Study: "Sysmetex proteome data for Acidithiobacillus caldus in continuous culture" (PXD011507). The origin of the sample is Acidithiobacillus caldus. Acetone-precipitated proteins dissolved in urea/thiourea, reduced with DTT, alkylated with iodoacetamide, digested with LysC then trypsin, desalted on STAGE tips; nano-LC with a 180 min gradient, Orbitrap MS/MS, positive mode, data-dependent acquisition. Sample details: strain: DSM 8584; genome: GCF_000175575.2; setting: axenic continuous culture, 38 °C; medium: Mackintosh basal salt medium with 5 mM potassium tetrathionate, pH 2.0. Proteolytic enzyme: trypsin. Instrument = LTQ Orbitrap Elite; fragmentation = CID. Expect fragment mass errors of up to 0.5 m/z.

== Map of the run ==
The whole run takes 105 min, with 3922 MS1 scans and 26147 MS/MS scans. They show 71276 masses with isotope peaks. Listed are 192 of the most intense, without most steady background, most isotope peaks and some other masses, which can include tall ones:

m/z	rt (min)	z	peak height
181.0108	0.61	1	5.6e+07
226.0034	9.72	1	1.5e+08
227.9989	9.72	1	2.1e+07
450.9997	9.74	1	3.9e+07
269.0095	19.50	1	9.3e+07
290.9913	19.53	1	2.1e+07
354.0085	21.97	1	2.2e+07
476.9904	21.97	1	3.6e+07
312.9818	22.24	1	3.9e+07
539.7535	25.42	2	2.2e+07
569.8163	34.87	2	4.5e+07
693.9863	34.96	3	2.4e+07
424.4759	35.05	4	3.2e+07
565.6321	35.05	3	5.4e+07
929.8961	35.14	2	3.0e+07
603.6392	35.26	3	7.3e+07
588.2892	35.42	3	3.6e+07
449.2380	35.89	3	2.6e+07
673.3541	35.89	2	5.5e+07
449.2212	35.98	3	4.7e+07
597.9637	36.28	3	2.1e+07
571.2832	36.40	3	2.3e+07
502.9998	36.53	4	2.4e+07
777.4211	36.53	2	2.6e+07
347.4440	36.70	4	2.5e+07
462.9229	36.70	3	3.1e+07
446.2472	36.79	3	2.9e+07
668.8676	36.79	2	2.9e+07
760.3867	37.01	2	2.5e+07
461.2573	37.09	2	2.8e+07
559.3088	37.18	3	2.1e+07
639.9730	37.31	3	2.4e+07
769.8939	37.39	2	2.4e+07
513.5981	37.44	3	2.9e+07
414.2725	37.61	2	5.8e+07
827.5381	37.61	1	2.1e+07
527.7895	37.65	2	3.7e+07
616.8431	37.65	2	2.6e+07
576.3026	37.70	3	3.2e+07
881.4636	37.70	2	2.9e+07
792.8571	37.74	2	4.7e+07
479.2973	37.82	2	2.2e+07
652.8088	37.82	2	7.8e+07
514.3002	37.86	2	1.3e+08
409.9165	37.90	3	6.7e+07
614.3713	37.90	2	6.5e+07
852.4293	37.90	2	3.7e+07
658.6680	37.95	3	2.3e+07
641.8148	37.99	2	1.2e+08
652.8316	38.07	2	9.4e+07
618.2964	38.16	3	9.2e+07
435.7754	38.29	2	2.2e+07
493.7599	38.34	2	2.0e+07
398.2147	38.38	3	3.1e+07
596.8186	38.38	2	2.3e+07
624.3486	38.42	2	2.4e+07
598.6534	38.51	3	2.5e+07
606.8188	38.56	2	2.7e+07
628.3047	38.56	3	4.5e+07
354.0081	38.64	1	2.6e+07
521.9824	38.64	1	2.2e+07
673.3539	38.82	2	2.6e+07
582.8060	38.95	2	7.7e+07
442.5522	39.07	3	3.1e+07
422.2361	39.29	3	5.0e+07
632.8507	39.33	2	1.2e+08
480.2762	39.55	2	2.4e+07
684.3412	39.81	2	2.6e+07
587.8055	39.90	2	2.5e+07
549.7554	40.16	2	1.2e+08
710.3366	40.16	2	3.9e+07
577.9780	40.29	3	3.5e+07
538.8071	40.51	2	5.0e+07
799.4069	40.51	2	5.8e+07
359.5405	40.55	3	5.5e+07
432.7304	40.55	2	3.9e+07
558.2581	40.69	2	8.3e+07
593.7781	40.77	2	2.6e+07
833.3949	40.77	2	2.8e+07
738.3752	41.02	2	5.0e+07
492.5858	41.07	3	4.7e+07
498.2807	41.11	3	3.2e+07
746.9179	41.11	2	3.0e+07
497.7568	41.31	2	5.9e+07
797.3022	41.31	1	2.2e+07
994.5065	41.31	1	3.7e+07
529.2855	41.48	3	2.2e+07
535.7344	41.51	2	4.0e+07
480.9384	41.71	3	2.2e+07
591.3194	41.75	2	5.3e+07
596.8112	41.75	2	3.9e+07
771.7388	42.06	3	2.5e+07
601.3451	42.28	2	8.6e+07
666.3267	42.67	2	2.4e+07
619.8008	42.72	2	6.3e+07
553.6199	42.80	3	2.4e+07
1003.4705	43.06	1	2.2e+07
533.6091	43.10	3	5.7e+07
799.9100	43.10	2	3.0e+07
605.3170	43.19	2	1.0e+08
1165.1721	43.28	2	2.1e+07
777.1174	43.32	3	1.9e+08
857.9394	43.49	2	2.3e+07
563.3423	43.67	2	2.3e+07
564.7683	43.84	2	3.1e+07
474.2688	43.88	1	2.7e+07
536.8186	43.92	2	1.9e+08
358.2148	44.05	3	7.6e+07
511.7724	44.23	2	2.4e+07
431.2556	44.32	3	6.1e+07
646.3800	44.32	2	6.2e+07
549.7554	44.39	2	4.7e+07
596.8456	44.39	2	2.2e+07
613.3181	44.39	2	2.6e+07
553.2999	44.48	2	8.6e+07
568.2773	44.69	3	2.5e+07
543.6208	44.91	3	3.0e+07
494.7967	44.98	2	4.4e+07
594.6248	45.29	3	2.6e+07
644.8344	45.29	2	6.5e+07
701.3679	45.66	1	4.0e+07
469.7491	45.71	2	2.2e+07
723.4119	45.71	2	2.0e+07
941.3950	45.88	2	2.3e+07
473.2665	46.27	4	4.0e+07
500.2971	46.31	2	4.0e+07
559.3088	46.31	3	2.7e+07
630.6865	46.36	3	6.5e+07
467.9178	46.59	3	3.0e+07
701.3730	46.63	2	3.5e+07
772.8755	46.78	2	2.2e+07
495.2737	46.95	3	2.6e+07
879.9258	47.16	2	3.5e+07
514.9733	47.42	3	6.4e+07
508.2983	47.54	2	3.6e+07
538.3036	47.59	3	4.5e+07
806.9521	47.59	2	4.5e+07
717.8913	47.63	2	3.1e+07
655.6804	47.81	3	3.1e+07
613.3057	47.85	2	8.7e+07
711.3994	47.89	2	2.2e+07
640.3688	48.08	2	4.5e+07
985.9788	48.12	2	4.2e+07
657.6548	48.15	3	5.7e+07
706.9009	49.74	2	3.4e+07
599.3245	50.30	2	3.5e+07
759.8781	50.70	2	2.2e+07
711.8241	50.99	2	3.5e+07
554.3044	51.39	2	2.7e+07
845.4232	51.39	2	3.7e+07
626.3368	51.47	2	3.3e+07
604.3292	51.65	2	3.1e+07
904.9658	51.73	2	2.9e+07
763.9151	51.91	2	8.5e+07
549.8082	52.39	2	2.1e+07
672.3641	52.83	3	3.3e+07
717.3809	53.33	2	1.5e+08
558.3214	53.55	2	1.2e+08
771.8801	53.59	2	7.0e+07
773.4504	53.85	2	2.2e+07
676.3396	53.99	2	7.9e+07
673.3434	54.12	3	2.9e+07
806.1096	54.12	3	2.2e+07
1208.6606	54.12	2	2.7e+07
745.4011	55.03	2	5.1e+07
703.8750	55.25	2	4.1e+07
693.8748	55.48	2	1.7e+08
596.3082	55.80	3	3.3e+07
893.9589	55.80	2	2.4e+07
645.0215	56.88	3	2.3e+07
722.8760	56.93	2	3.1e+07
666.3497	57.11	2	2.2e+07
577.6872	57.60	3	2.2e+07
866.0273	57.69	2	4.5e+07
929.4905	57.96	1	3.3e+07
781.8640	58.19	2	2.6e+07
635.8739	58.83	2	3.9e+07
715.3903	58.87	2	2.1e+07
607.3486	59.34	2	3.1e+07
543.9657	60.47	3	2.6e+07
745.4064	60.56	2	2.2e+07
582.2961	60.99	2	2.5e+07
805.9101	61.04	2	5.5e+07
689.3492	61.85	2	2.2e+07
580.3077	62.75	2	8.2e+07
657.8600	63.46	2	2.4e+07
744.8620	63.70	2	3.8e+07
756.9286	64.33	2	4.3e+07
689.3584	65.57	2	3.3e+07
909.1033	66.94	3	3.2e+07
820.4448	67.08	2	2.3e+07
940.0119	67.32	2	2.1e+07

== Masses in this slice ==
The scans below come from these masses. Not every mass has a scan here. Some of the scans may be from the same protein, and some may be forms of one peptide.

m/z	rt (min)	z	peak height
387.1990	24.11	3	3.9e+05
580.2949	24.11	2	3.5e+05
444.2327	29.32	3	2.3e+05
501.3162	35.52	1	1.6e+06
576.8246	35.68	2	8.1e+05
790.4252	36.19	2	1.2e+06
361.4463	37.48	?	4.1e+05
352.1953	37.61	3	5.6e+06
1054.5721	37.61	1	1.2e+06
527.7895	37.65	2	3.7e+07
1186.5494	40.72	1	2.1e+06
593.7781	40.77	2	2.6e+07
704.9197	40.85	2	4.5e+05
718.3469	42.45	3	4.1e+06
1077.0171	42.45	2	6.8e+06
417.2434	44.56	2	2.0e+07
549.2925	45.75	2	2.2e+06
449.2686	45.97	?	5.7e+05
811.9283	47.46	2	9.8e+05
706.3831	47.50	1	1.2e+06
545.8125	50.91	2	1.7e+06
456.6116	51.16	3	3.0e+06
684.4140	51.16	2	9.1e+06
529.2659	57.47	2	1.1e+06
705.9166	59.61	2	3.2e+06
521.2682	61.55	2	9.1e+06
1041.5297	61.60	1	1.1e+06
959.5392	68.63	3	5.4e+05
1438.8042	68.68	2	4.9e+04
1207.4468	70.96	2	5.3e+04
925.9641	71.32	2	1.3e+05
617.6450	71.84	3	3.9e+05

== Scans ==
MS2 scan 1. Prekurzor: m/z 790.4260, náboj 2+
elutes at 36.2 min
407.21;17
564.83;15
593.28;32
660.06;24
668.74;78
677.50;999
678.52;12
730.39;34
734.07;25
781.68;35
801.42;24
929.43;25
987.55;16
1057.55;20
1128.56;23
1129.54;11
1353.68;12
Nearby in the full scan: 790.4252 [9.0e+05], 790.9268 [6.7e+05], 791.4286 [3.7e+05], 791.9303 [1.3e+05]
Ion assignments:
m/z 407.21: y3 +TMR
m/z 593.28: y5 +SV
m/z 730.39: y6 +H
m/z 801.42: y7 +A
m/z 929.43: y8 +Q
m/z 1128.56: y10 +AQ
m/z 1353.68: y12 +PQ
m/z 677.50: y12++
m/z 734.07: y13++ +L
m/z 987.55: b9
m/z 781.68: prec-H2O++
m/z 1129.54: y10 iso1
ID: LLPQAQQAHSVTMR
How sure: 99%

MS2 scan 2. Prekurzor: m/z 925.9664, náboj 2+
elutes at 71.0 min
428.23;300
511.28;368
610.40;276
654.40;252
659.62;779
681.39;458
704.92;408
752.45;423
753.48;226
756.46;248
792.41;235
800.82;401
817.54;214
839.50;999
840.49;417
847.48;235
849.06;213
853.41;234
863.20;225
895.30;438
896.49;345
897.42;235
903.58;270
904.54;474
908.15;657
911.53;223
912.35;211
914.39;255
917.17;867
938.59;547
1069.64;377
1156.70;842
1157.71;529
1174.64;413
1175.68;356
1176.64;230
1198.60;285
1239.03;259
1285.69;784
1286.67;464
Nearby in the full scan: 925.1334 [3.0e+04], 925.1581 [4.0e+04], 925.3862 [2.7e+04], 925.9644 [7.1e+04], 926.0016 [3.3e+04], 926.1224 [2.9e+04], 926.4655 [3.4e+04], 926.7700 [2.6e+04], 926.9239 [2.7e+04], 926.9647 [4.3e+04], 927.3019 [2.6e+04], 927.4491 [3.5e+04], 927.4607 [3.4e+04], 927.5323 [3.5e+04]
Ion assignments:
m/z 511.28: y4
m/z 610.40: y5 +V
m/z 681.39: y6 +A
m/z 752.45: y7 +A
m/z 839.50: y8 +S
m/z 938.59: y9 +V
m/z 1069.64: y10 +M
m/z 1156.70: y11 +S
m/z 1285.69: y12 +E
m/z 756.46: y14-H2O++
m/z 917.17: prec-H2O++
m/z 753.48: y7 iso1
m/z 840.49: y8 iso1
m/z 1157.71: y11 iso1
m/z 1286.67: y12 iso1
ID: TGYMIESMVSAAVHNIK
How sure: 99%

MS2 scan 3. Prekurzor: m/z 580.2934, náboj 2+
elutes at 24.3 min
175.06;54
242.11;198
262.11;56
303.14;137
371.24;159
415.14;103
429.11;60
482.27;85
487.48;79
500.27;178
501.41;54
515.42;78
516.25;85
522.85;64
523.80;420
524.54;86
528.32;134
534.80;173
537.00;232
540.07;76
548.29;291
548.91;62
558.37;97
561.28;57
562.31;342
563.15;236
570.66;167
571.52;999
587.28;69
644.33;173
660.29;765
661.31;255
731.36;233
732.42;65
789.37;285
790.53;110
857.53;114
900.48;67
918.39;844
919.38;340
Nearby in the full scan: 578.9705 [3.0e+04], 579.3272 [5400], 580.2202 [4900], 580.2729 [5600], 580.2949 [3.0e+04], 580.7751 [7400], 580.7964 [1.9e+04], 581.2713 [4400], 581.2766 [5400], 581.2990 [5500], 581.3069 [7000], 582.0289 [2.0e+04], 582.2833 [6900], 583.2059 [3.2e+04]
Ion assignments:
m/z 175.06: y1 +R
m/z 303.14: y2 +Q
m/z 660.29: y5 +PME
m/z 789.37: y6 +E
m/z 918.39: y7 +E
m/z 523.80: y8++ +K
m/z 242.11: b2 +LK
m/z 371.24: b3 +E
m/z 500.27: b4 +E
m/z 857.53: b7 +PME
m/z 415.14: y3-NH3
m/z 900.48: y7-H2O
m/z 482.27: b4-H2O
m/z 571.52: prec-H2O++
m/z 501.41: b4 iso1
m/z 661.31: y5 iso1
m/z 790.53: y6 iso1
m/z 919.38: y7 iso1
ID: LKEEPMEQR
How sure: 99%

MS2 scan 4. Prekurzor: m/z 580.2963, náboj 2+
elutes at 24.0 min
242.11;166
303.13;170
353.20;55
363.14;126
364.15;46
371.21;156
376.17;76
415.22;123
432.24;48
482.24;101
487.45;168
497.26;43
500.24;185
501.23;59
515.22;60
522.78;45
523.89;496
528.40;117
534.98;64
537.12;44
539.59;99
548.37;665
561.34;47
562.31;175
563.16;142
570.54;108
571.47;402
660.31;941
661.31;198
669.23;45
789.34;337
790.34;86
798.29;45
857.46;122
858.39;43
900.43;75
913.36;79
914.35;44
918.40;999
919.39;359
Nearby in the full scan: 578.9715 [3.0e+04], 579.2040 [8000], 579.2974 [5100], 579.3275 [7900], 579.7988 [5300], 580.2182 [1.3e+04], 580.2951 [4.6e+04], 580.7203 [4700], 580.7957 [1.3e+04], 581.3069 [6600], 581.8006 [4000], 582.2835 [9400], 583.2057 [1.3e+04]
Same precursor as scan 3 and at about the same time. Recurring here: that scan's b3, b4, b7, y2, y5, y6, y7 and y8++.
Ion assignments:
m/z 303.13: y2 +QR
m/z 432.24: y3 +E
m/z 660.31: y5 +PM
m/z 789.34: y6 +E
m/z 918.40: y7 +E
m/z 523.89: y8++ +K
m/z 242.11: b2 +LK
m/z 371.21: b3 +E
m/z 500.24: b4 +E
m/z 857.46: b7 +PME
m/z 415.22: y3-NH3
m/z 900.43: y7-H2O
m/z 353.20: b3-H2O
m/z 482.24: b4-H2O
m/z 571.47: prec-H2O++
m/z 501.23: b4 iso1
m/z 661.31: y5 iso1
m/z 790.34: y6 iso1
m/z 858.39: b7 iso1
m/z 919.39: y7 iso1
ID: LKEEPMEQR
How sure: 99%

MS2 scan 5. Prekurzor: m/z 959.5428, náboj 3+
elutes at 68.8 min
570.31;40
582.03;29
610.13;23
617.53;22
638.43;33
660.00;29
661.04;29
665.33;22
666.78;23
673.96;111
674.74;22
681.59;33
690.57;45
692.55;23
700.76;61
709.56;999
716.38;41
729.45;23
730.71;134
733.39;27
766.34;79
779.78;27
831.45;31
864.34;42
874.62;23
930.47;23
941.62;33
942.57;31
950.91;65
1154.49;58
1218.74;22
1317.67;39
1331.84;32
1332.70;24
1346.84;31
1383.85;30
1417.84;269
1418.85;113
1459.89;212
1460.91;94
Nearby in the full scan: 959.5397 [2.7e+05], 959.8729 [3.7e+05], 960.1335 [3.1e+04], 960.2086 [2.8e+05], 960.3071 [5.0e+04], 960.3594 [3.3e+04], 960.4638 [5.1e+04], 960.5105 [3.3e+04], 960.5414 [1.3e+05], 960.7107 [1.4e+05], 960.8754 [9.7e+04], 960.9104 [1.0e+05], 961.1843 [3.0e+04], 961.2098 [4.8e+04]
Ion assignments:
m/z 570.31: y6
m/z 1417.84: y14
m/z 709.56: y14++
m/z 582.03: b11++
m/z 638.43: b12++ +I
m/z 1346.84: b13 +A
m/z 673.96: b13++
m/z 1459.89: b14 +I
m/z 730.71: b14++
m/z 1418.85: y14 iso1
m/z 1460.91: b14 iso1
ID: KYPNIYAAGIAIAIPPVEQTPVPTGAPK
How sure: 90%

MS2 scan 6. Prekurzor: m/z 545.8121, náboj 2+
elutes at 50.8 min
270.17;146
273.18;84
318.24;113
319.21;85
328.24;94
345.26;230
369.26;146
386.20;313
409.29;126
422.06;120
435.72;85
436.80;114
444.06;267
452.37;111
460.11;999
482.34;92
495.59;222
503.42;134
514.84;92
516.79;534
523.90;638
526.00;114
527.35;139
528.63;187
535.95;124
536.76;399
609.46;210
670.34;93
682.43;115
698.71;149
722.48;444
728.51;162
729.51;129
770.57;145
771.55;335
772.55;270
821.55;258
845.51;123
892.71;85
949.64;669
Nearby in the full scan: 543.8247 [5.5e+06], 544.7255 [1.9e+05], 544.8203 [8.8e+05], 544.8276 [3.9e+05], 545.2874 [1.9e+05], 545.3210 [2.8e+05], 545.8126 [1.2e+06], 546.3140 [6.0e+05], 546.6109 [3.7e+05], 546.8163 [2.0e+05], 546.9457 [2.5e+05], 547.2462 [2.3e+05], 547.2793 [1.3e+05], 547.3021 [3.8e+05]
Ion assignments: no ion series assigned
ID: none found

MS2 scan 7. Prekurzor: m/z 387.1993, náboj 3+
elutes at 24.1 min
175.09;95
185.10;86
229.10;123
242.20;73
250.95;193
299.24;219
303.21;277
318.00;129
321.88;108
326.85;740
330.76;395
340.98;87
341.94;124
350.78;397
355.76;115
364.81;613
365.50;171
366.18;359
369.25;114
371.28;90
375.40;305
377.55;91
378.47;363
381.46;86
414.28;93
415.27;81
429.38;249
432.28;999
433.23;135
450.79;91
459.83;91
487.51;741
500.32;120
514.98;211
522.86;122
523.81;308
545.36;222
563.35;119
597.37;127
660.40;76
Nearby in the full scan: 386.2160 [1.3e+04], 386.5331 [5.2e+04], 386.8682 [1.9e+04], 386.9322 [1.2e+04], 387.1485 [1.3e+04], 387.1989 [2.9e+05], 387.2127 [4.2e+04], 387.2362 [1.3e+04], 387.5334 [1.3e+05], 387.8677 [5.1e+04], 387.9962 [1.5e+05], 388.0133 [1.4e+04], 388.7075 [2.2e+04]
Same neutral mass as scan 4, at another charge and at about the same time. Shared peaks include that scan's b2, b3, b4, y2, y3, y5 and y8++.
Ion assignments:
m/z 175.09: y1 +R
m/z 303.21: y2 +Q
m/z 432.28: y3 +E
m/z 563.35: y4 +M
m/z 660.40: y5 +P
m/z 330.76: y5++
m/z 459.83: y7++ +EE
m/z 523.81: y8++ +K
m/z 242.20: b2 +LK
m/z 371.28: b3 +E
m/z 500.32: b4 +E
m/z 250.95: b4++
m/z 597.37: b5 +P
m/z 299.24: b5++
m/z 364.81: b6++ +M
m/z 429.38: b7++ +E
m/z 414.28: y3-H2O
m/z 355.76: b6-H2O++
m/z 381.46: prec-H2O+++
m/z 433.23: y3 iso1
ID: LKEEPMEQR
How sure: 99%

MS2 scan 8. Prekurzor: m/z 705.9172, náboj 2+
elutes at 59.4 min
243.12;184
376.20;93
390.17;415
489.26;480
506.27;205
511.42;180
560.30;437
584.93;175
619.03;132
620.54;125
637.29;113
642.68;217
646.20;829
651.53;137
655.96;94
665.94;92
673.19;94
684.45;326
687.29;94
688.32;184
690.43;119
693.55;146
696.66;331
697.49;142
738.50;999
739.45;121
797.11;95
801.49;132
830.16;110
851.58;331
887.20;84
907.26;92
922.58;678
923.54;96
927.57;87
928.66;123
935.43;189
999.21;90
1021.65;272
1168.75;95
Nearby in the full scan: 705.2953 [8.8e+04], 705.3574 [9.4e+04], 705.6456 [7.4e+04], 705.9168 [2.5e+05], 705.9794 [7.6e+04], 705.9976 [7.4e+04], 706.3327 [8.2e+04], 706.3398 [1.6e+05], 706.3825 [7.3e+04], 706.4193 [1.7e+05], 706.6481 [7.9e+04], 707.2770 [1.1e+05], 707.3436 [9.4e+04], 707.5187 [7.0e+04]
Ion assignments:
m/z 738.50: y6
m/z 851.58: y7 +L
m/z 922.58: y8 +A
m/z 1021.65: y9 +V
m/z 511.42: y9++
m/z 1168.75: y10 +F
m/z 584.93: y10++
m/z 620.54: y11++ +A
m/z 655.96: y12++ +A
m/z 243.12: b3 +(+43.01)-GAA
m/z 390.17: b4 +F
m/z 489.26: b5 +V
m/z 560.30: b6 +A
m/z 619.03: b12++
m/z 696.66: prec-H2O++
m/z 739.45: y6 iso1
m/z 923.54: y8 iso1
ID: (+43.01)-GAAFVALPQLKPR
How sure: 70%
Other contenders: (+43.01)-GAAFVALPQIKPR 20%
The sequence fits with Ile and with Leu.

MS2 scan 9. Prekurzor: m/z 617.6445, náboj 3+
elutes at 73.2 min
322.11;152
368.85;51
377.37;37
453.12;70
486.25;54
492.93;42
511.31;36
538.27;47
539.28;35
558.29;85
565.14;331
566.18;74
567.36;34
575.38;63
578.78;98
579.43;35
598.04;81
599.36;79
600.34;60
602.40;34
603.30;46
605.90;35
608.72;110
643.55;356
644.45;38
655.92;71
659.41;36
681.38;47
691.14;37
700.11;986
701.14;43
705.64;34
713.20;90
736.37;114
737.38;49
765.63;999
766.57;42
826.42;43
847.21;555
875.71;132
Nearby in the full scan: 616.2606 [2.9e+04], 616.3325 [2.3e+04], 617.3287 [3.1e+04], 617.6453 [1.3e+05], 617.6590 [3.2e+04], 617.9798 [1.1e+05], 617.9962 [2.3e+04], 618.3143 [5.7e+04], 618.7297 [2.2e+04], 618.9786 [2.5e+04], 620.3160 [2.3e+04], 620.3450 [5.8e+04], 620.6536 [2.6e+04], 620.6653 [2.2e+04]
Ion assignments:
m/z 511.31: y4
m/z 681.38: y6 +AV
m/z 578.78: y11++
m/z 643.55: y12++ +E
m/z 700.11: y13++ +I
m/z 765.63: y14++ +M
m/z 847.21: y15++ +Y
m/z 565.14: y15+++
m/z 875.71: y16++ +G
m/z 322.11: b3 +TGY
m/z 453.12: b4 +M
ID: TGYMIESMVSAAVHNIK
How sure: 99%

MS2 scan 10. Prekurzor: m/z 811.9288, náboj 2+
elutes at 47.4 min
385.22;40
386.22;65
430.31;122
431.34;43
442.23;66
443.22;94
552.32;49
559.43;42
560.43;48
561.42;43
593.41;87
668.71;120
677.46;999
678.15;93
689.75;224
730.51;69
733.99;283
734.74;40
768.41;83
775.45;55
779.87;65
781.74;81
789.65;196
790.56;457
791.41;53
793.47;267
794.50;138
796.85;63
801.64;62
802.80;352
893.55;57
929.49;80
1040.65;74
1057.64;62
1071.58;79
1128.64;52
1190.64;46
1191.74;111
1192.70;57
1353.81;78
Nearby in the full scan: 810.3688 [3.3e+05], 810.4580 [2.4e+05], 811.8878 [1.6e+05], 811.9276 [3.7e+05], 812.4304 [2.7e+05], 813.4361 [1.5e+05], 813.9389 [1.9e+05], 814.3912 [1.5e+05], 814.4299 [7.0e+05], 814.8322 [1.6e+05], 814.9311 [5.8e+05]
Compared with scan 1, the neutral mass is about 43.01 Da heavier. Recurring here: that scan's y5, y6, y7, y8, y10, y12 and y13++.
Ion assignments:
m/z 593.41: y5
m/z 730.51: y6 +H
m/z 801.64: y7 +A
m/z 929.49: y8 +Q
m/z 1057.64: y9 +Q
m/z 1128.64: y10 +A
m/z 1353.81: y12 +PQ
m/z 733.99: y13++ +L
m/z 893.55: b8
m/z 559.43: b10++ +HS
m/z 1040.65: y9-NH3
m/z 668.71: y12-H2O++
m/z 677.46: y12++ or b6-NH3
m/z 802.80: prec-H2O++
ID: (+43.01)-LLPQAQQAHSVTMR
How sure: 85%
Other contenders: something unlisted 15%

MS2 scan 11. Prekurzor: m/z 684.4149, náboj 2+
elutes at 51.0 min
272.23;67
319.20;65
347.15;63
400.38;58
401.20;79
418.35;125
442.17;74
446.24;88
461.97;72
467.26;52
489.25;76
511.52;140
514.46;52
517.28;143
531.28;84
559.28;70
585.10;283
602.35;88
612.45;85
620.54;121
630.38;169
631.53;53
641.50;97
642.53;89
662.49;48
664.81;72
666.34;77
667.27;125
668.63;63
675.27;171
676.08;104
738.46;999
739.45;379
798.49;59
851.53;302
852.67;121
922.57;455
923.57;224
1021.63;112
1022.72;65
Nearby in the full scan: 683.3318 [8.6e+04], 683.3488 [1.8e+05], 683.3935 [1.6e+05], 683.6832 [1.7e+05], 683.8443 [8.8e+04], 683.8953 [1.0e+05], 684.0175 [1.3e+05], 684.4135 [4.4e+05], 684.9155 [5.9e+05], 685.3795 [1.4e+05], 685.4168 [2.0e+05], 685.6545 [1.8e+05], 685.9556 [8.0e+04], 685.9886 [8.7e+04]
Ion assignments:
m/z 272.23: y2 +PR
m/z 400.38: y3 +K
m/z 641.50: y5 +QL
m/z 738.46: y6 +P
m/z 851.53: y7 +L
m/z 922.57: y8 +A
m/z 461.97: y8++
m/z 1021.63: y9 +V
m/z 511.52: y9++
m/z 585.10: y10++ +F
m/z 620.54: y11++ +A
m/z 347.15: b4
m/z 446.24: b5 +V
m/z 517.28: b6 +A
m/z 630.38: b7 +L
m/z 319.20: a4
m/z 489.25: a6
m/z 602.35: a7
m/z 675.27: prec-H2O++
m/z 631.53: b7 iso1
m/z 739.45: y6 iso1
m/z 852.67: y7 iso1
m/z 923.57: y8 iso1
m/z 1022.72: y9 iso1
ID: GAAFVALPQLKPR
How sure: 75%
Other contenders: GAAFVALPQIKPR 20%
The sequence fits with Ile and with Leu.

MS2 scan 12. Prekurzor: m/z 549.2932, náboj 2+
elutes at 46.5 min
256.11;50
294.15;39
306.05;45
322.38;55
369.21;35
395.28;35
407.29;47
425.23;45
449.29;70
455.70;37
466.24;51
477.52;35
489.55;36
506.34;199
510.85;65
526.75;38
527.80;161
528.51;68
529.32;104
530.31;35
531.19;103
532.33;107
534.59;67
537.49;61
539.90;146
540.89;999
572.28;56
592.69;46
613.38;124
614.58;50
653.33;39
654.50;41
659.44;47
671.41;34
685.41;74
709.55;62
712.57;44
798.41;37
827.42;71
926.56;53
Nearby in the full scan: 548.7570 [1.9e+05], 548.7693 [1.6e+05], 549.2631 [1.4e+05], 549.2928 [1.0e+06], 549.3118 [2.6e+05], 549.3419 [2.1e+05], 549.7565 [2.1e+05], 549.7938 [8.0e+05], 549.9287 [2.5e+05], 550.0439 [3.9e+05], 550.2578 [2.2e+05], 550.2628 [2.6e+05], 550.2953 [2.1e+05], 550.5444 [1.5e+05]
Ion assignments:
m/z 395.28: y3 +YGR
m/z 466.24: y4 +A
m/z 613.38: y5 +F
m/z 827.42: y7 +DV
m/z 926.56: y8 +V
m/z 449.29: y4-NH3
m/z 369.21: b3-NH3
m/z 685.41: b6-H2O
m/z 614.58: y5 iso1
ID: (+43.01)-KVDVFAYGR
How sure: 90%

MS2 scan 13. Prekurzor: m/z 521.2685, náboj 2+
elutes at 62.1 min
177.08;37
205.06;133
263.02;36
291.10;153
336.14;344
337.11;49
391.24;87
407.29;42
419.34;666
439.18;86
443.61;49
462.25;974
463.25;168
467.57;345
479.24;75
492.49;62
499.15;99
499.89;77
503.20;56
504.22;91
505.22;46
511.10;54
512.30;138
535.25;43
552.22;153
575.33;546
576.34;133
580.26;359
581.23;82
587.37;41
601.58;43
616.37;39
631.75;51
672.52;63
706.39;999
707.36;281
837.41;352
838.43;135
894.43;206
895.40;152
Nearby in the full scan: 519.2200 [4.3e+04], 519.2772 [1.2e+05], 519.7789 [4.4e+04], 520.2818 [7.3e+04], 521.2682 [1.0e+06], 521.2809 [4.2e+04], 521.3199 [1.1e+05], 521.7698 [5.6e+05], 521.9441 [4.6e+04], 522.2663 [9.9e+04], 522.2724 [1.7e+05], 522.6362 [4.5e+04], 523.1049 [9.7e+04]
Ion assignments:
m/z 462.25: y4
m/z 575.33: y5 +I
m/z 706.39: y6 +M
m/z 837.41: y7 +M
m/z 419.34: y7++
m/z 894.43: y8 +G
m/z 205.06: b2 +FG
m/z 336.14: b3 +M
m/z 580.26: b5 +MI
m/z 895.40: b8 +PAF
m/z 177.08: a2
m/z 439.18: a4
m/z 552.22: a5
m/z 512.30: prec-H2O++
m/z 463.25: y4 iso1
m/z 576.34: y5 iso1
m/z 581.23: b5 iso1
m/z 707.36: y6 iso1
m/z 838.43: y7 iso1
ID: FGMMIPAFK
How sure: 99%

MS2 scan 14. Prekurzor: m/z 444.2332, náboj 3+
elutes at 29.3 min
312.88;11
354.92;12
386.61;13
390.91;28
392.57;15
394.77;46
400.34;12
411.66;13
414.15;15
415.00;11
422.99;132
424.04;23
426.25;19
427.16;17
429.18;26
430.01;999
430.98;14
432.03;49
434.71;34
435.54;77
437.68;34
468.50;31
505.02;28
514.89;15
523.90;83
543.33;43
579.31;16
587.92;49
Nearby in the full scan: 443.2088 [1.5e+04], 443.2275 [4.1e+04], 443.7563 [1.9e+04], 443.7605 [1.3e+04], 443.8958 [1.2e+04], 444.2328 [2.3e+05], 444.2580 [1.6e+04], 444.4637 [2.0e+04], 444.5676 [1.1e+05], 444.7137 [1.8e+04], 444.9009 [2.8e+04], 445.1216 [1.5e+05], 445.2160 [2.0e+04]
Ion assignments:
m/z 394.77: y6++
m/z 523.90: y8++ +EE
m/z 587.92: y9++ +K
ID: (+43.01)-LKEEPMEQRK
How sure: 40%
Other contenders: something unlisted 60%

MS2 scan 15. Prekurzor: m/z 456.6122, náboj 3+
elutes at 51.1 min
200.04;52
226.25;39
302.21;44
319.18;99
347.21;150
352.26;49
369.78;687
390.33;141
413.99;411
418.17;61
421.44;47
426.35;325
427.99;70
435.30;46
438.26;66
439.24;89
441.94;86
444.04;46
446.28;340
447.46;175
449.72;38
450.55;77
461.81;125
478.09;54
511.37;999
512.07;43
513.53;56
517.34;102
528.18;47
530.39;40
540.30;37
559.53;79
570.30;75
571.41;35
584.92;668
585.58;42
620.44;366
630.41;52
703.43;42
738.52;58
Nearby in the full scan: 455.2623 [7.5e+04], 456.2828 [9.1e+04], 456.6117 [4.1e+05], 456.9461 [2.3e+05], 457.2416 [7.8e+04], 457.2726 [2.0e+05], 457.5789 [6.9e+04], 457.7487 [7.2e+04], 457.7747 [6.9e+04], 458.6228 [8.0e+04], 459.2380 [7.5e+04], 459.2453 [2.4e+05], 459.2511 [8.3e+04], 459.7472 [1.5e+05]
Ion assignments:
m/z 513.53: y4
m/z 738.52: y6 +PQ
m/z 369.78: y6++
m/z 426.35: y7++ +L
m/z 461.81: y8++ +A
m/z 511.37: y9++ +V
m/z 584.92: y10++ +F
m/z 390.33: y10+++
m/z 620.44: y11++ +A
m/z 413.99: y11+++
m/z 347.21: b4
m/z 446.28: b5 +V
m/z 517.34: b6 +A
m/z 630.41: b7 +L
m/z 319.18: a4
ID: GAAFVALPQLKPR
How sure: 75%
Other contenders: GAAFVALPQIKPR 20%
The sequence fits with Ile and with Leu.

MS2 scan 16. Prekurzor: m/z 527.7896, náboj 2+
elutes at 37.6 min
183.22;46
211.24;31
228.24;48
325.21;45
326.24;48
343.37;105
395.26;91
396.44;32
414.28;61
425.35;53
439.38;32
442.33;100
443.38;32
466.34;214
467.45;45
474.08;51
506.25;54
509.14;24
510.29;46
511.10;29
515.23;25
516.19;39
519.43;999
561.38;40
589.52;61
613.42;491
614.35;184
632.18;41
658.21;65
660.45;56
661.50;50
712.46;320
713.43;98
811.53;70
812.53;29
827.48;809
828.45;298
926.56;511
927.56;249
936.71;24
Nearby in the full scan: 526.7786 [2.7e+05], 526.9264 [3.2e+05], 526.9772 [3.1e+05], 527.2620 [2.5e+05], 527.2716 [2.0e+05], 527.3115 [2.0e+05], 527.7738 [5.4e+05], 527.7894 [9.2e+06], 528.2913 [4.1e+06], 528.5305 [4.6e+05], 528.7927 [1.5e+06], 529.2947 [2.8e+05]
Compared with scan 12, the neutral mass is about 43.01 Da lighter. The peaks in common include that scan's y3, y4, y5, y7 and y8.
Ion assignments:
m/z 395.26: y3 +YGR
m/z 466.34: y4 +A
m/z 613.42: y5 +F
m/z 712.46: y6 +V
m/z 827.48: y7 +D
m/z 926.56: y8 +V
m/z 228.24: b2 +KV
m/z 343.37: b3 +D
m/z 442.33: b4 +V
m/z 589.52: b5 +F
m/z 660.45: b6 +A
m/z 211.24: b2-NH3
m/z 325.21: b3-H2O
m/z 326.24: b3-NH3
m/z 425.35: b4-NH3
m/z 561.38: a5
m/z 396.44: y3 iso1
m/z 443.38: b4 iso1
m/z 467.45: y4 iso1
m/z 614.35: y5 iso1
m/z 713.43: y6 iso1
m/z 828.45: y7 iso1
m/z 927.56: y8 iso1
ID: KVDVFAYGR
How sure: 99%

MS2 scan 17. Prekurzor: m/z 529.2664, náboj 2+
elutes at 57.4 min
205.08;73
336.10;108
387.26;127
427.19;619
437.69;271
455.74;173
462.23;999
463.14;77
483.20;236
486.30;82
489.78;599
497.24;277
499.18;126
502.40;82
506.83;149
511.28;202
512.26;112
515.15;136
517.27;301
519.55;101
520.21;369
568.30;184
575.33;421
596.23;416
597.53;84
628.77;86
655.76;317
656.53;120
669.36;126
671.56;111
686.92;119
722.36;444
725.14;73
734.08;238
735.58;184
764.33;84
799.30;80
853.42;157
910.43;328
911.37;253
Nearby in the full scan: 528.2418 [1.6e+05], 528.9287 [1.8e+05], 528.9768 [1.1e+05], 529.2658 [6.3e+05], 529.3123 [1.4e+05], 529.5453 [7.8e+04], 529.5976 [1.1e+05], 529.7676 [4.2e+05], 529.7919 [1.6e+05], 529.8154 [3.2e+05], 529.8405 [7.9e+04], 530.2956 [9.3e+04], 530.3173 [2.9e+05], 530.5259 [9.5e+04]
Against scan 13, this peptide measures about 16.00 Da heavier. The peaks in common include that scan's b2, b3, y4 and y5. Shifted by that mass, divided by the ion's charge: that scan's b5 to 596.23, y6 to 722.36, y7 to 853.42, y7++ to 427.19, y8 to 910.43.
Ion assignments:
m/z 462.23: y4
m/z 575.33: y5 +I
m/z 722.36: y6 +M(+15.99)
m/z 853.42: y7 +M
m/z 427.19: y7++
m/z 910.43: y8 +G
m/z 455.74: y8++
m/z 205.08: b2 +FG
m/z 336.10: b3 +M
m/z 483.20: b4 +M(+15.99)
m/z 596.23: b5 +I
m/z 764.33: b7 +PA
m/z 520.21: prec-H2O++
m/z 463.14: y4 iso1
ID: FGMM(+15.99)IPAFK
How sure: 99%

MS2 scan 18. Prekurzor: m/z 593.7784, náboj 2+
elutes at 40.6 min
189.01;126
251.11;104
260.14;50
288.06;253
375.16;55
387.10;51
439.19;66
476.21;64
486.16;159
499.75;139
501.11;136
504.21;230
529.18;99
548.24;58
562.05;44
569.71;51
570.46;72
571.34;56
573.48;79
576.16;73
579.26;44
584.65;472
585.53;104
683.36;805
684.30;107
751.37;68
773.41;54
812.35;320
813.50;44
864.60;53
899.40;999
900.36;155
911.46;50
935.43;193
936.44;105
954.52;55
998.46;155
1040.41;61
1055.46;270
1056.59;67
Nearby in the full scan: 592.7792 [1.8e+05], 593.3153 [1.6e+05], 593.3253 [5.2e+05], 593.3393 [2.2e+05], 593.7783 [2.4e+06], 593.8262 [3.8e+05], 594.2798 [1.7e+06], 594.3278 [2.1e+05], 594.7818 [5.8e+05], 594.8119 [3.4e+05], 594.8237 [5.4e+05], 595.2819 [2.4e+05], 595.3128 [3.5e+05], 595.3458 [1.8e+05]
Ion assignments:
m/z 439.19: y3 +YEK
m/z 683.36: y5 +PF
m/z 812.35: y6 +E
m/z 899.40: y7 +S
m/z 998.46: y8 +V
m/z 499.75: y8++
m/z 1055.46: y9 +G
m/z 189.01: b2 +MG
m/z 288.06: b3 +V
m/z 375.16: b4 +S
m/z 504.21: b5 +E
m/z 911.46: b8 +PFY
m/z 1040.41: b9 +E
m/z 486.16: b5-H2O
m/z 260.14: a3
m/z 476.21: a5
m/z 584.65: prec-H2O++
m/z 684.30: y5 iso1
m/z 813.50: y6 iso1
m/z 900.36: y7 iso1
m/z 1056.59: y9 iso1
ID: MGVSEPFYEK
How sure: 99%

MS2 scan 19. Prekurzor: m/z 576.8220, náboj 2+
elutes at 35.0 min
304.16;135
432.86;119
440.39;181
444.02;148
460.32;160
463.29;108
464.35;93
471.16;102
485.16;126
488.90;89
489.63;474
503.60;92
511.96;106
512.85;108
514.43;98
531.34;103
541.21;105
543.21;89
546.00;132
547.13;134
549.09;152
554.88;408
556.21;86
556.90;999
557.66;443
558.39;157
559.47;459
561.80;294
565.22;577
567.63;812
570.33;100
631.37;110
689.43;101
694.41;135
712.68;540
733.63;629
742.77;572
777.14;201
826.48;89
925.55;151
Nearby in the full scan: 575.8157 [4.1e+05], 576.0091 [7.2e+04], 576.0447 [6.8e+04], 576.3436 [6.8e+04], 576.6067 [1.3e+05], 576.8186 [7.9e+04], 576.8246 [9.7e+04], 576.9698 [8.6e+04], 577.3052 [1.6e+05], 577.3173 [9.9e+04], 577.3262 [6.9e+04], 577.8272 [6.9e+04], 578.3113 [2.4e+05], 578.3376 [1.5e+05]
Ion assignments: no ion series assigned
ID: no confident match

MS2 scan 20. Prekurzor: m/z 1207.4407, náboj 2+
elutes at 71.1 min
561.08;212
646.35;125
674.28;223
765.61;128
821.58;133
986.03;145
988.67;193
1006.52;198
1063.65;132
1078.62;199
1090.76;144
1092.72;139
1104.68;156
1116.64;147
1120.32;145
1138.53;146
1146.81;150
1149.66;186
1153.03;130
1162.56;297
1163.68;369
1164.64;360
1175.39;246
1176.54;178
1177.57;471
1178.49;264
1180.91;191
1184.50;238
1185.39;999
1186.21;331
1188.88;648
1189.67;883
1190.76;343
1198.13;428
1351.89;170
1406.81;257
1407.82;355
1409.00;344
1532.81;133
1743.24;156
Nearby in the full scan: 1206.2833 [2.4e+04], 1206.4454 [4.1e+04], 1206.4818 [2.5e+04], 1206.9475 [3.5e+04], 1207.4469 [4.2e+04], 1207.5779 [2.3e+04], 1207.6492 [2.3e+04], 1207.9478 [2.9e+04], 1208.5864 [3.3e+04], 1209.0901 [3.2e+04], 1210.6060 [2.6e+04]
Ion assignments: no ion series assigned
ID: none found

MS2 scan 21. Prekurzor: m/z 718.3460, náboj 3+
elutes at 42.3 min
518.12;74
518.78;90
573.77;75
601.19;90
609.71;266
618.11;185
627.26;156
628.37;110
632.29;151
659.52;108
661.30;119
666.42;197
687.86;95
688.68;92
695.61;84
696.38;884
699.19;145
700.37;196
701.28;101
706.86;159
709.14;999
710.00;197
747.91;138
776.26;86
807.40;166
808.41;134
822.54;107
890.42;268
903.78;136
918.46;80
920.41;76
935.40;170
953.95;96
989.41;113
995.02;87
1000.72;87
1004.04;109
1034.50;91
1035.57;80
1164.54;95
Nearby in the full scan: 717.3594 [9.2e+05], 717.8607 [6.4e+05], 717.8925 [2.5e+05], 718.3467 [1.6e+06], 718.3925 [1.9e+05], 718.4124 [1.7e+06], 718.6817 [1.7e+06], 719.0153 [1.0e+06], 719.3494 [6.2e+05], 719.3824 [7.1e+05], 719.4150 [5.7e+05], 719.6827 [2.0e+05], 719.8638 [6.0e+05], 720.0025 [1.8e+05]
Ion assignments:
m/z 661.30: y6
m/z 776.26: y7 +D
m/z 890.42: y8 +N
m/z 989.41: y9 +V
m/z 609.71: y11++ +TQ
m/z 666.42: y12++ +I
m/z 747.91: y13++ +Y
m/z 935.40: b8
m/z 518.78: b9++ +T
m/z 1164.54: b10 +Q
m/z 632.29: b11++ +V
m/z 1004.04: b18++
m/z 918.46: b8-NH3
m/z 573.77: b10-H2O++
m/z 995.02: b18-H2O++
ID: VENGQMYITQVNDQGETVK
How sure: 90%

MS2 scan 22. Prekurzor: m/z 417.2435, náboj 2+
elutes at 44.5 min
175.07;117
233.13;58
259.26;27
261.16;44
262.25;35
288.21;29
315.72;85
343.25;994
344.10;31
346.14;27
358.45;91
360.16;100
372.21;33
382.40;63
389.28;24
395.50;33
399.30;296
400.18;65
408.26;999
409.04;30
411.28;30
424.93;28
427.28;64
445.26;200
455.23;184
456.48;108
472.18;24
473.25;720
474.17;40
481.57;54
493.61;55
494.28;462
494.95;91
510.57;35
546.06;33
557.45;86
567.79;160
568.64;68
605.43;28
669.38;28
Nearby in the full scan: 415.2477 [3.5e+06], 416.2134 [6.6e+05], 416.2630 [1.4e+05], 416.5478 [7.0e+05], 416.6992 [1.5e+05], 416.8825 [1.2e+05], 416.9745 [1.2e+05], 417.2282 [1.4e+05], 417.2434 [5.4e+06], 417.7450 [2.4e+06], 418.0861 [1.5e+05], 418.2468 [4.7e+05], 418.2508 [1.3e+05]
Ion assignments:
m/z 343.25: y3 +PVK
m/z 456.48: y4 +L
m/z 557.45: y5 +T
m/z 259.26: b2-H2O
m/z 360.16: b3-H2O
m/z 473.25: b4-H2O
m/z 669.38: b6-H2O
m/z 408.26: prec-H2O++
m/z 474.17: b4-H2O iso1
ID: EFTLPVK
How sure: 65%
Other contenders: something unlisted 35%

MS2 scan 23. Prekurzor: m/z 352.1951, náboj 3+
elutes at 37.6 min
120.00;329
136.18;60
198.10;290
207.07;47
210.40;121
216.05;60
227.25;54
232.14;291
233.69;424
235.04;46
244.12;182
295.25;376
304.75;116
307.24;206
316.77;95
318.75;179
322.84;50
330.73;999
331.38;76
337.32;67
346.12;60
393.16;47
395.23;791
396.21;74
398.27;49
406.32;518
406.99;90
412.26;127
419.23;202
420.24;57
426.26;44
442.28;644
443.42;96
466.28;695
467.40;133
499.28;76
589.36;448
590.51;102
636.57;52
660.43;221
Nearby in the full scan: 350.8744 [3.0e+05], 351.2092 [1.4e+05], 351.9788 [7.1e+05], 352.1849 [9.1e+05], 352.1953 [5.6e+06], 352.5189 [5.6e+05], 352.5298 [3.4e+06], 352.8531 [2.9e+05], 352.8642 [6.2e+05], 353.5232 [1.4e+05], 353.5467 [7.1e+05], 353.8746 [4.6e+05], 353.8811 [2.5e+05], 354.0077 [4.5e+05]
The same neutral mass as scan 16, in a different charge state and at about the same time. The peaks in common include scan 16's b4, b5, b6, y3 and y4.
Ion assignments:
m/z 232.14: y2 +GR
m/z 395.23: y3 +Y
m/z 198.10: y3++
m/z 466.28: y4 +A
m/z 233.69: y4++
m/z 307.24: y5++ +F
m/z 442.28: b4
m/z 589.36: b5 +F
m/z 295.25: b5++
m/z 660.43: b6 +A
m/z 330.73: b6++
m/z 412.26: b7++ +Y
m/z 120.00: immonium F
m/z 136.18: immonium Y
m/z 396.21: y3 iso1
m/z 443.42: b4 iso1
m/z 467.40: y4 iso1
m/z 590.51: b5 iso1
ID: KVDVFAYGR
How sure: 99%

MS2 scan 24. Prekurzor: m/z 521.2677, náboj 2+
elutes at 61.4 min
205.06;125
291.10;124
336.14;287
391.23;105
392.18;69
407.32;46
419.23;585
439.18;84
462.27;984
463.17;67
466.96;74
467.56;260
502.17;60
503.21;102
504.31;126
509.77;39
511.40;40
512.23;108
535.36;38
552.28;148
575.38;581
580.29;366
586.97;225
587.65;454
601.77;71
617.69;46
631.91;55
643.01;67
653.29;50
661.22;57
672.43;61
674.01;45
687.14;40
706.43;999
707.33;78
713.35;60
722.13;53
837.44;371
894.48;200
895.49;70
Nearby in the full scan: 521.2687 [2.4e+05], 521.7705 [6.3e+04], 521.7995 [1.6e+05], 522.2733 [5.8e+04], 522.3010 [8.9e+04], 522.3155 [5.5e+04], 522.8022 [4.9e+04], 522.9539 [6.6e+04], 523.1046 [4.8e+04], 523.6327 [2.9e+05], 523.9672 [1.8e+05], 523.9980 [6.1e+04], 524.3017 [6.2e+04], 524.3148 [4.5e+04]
The same precursor as scan 13. The peaks in common include that scan's b5, b8, y4, y5, y6, y7, y7++ and y8.
Ion assignments:
m/z 462.27: y4
m/z 575.38: y5 +I
m/z 706.43: y6 +M
m/z 837.44: y7 +M
m/z 419.23: y7++
m/z 894.48: y8 +G
m/z 205.06: b2 +FG
m/z 336.14: b3 +M
m/z 580.29: b5 +MI
m/z 895.49: b8 +PAF
m/z 439.18: a4
m/z 552.28: a5
m/z 512.23: prec-H2O++
m/z 463.17: y4 iso1
m/z 707.33: y6 iso1
ID: FGMMIPAFK
How sure: 99%

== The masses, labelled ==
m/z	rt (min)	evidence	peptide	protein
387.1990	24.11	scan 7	LKEEPMEQR	Sulfide-quinone reductase (A0A1E7YUC4)
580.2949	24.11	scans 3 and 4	LKEEPMEQR	Sulfide-quinone reductase (A0A1E7YUC4)
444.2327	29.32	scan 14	(+43.01)-LKEEPMEQRK (only a guess)	Sulfide-quinone reductase (A0A1E7YUC4), if the peptide is right
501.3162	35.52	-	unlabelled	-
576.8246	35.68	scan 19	unlabelled	-
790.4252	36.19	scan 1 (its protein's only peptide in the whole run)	LLPQAQQAHSVTMR	Uncharacterized protein (A0A1E7YXJ1) (rests on one peptide)
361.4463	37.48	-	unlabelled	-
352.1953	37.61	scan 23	KVDVFAYGR	Sulfide-quinone reductase (A0A1E7YUC4)
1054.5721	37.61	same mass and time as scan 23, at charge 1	KVDVFAYGR	Sulfide-quinone reductase (A0A1E7YUC4)
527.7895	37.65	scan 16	KVDVFAYGR	Sulfide-quinone reductase (A0A1E7YUC4)
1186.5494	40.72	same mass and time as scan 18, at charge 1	MGVSEPFYEK	Sulfide-quinone reductase (A0A1E7YUC4)
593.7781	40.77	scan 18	MGVSEPFYEK	Sulfide-quinone reductase (A0A1E7YUC4)
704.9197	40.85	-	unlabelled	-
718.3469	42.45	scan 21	VENGQMYITQVNDQGETVK	Sulfide-quinone reductase (A0A1E7YUC4)
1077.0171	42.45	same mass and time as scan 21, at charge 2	VENGQMYITQVNDQGETVK	Sulfide-quinone reductase (A0A1E7YUC4)
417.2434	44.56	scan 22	EFTLPVK (uncertain)	Sulfide-quinone reductase (A0A1E7YUC4), if the peptide is right
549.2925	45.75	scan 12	(+43.01)-KVDVFAYGR	Sulfide-quinone reductase (A0A1E7YUC4)
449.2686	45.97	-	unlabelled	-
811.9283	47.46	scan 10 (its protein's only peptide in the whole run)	(+43.01)-LLPQAQQAHSVTMR	Uncharacterized protein (A0A1E7YXJ1) (rests on one peptide)
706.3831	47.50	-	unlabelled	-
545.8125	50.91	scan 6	unlabelled	-
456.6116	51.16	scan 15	GAAFVALPQLKPR (I or L uncertain)	Sulfide-quinone reductase (A0A1E7YUC4)
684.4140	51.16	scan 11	GAAFVALPQLKPR (I or L uncertain)	Sulfide-quinone reductase (A0A1E7YUC4)
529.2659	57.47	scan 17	FGMM(+15.99)IPAFK	Sulfide-quinone reductase (A0A1E7YUC4)
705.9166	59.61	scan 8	(+43.01)-GAAFVALPQLKPR (I or L uncertain)	Sulfide-quinone reductase (A0A1E7YUC4)
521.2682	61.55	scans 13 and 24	FGMMIPAFK	Sulfide-quinone reductase (A0A1E7YUC4)
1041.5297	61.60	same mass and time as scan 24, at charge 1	FGMMIPAFK	Sulfide-quinone reductase (A0A1E7YUC4)
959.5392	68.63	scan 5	KYPNIYAAGIAIAIPPVEQTPVPTGAPK	Sulfide-quinone reductase (A0A1E7YUC4)
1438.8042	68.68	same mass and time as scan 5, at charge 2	KYPNIYAAGIAIAIPPVEQTPVPTGAPK	Sulfide-quinone reductase (A0A1E7YUC4)
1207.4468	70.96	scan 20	unlabelled	-
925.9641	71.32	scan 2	TGYMIESMVSAAVHNIK	Sulfide-quinone reductase (A0A1E7YUC4)
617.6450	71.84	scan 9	TGYMIESMVSAAVHNIK	Sulfide-quinone reductase (A0A1E7YUC4)

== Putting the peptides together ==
- Scans 2, 3, 4, 5, 7, 8, 9, 11, 12, 13, 15, 16, 17, 18, 21, 23 and 24: 8 peptides of Sulfide-quinone reductase (BAE27_14210, A0A1E7YUC4). These scans cover residues 231-249, 257-265, 293-337, 364-385, 404-413 and 424-432 of its 435 residues. Scans 14 and 22 may belong here too.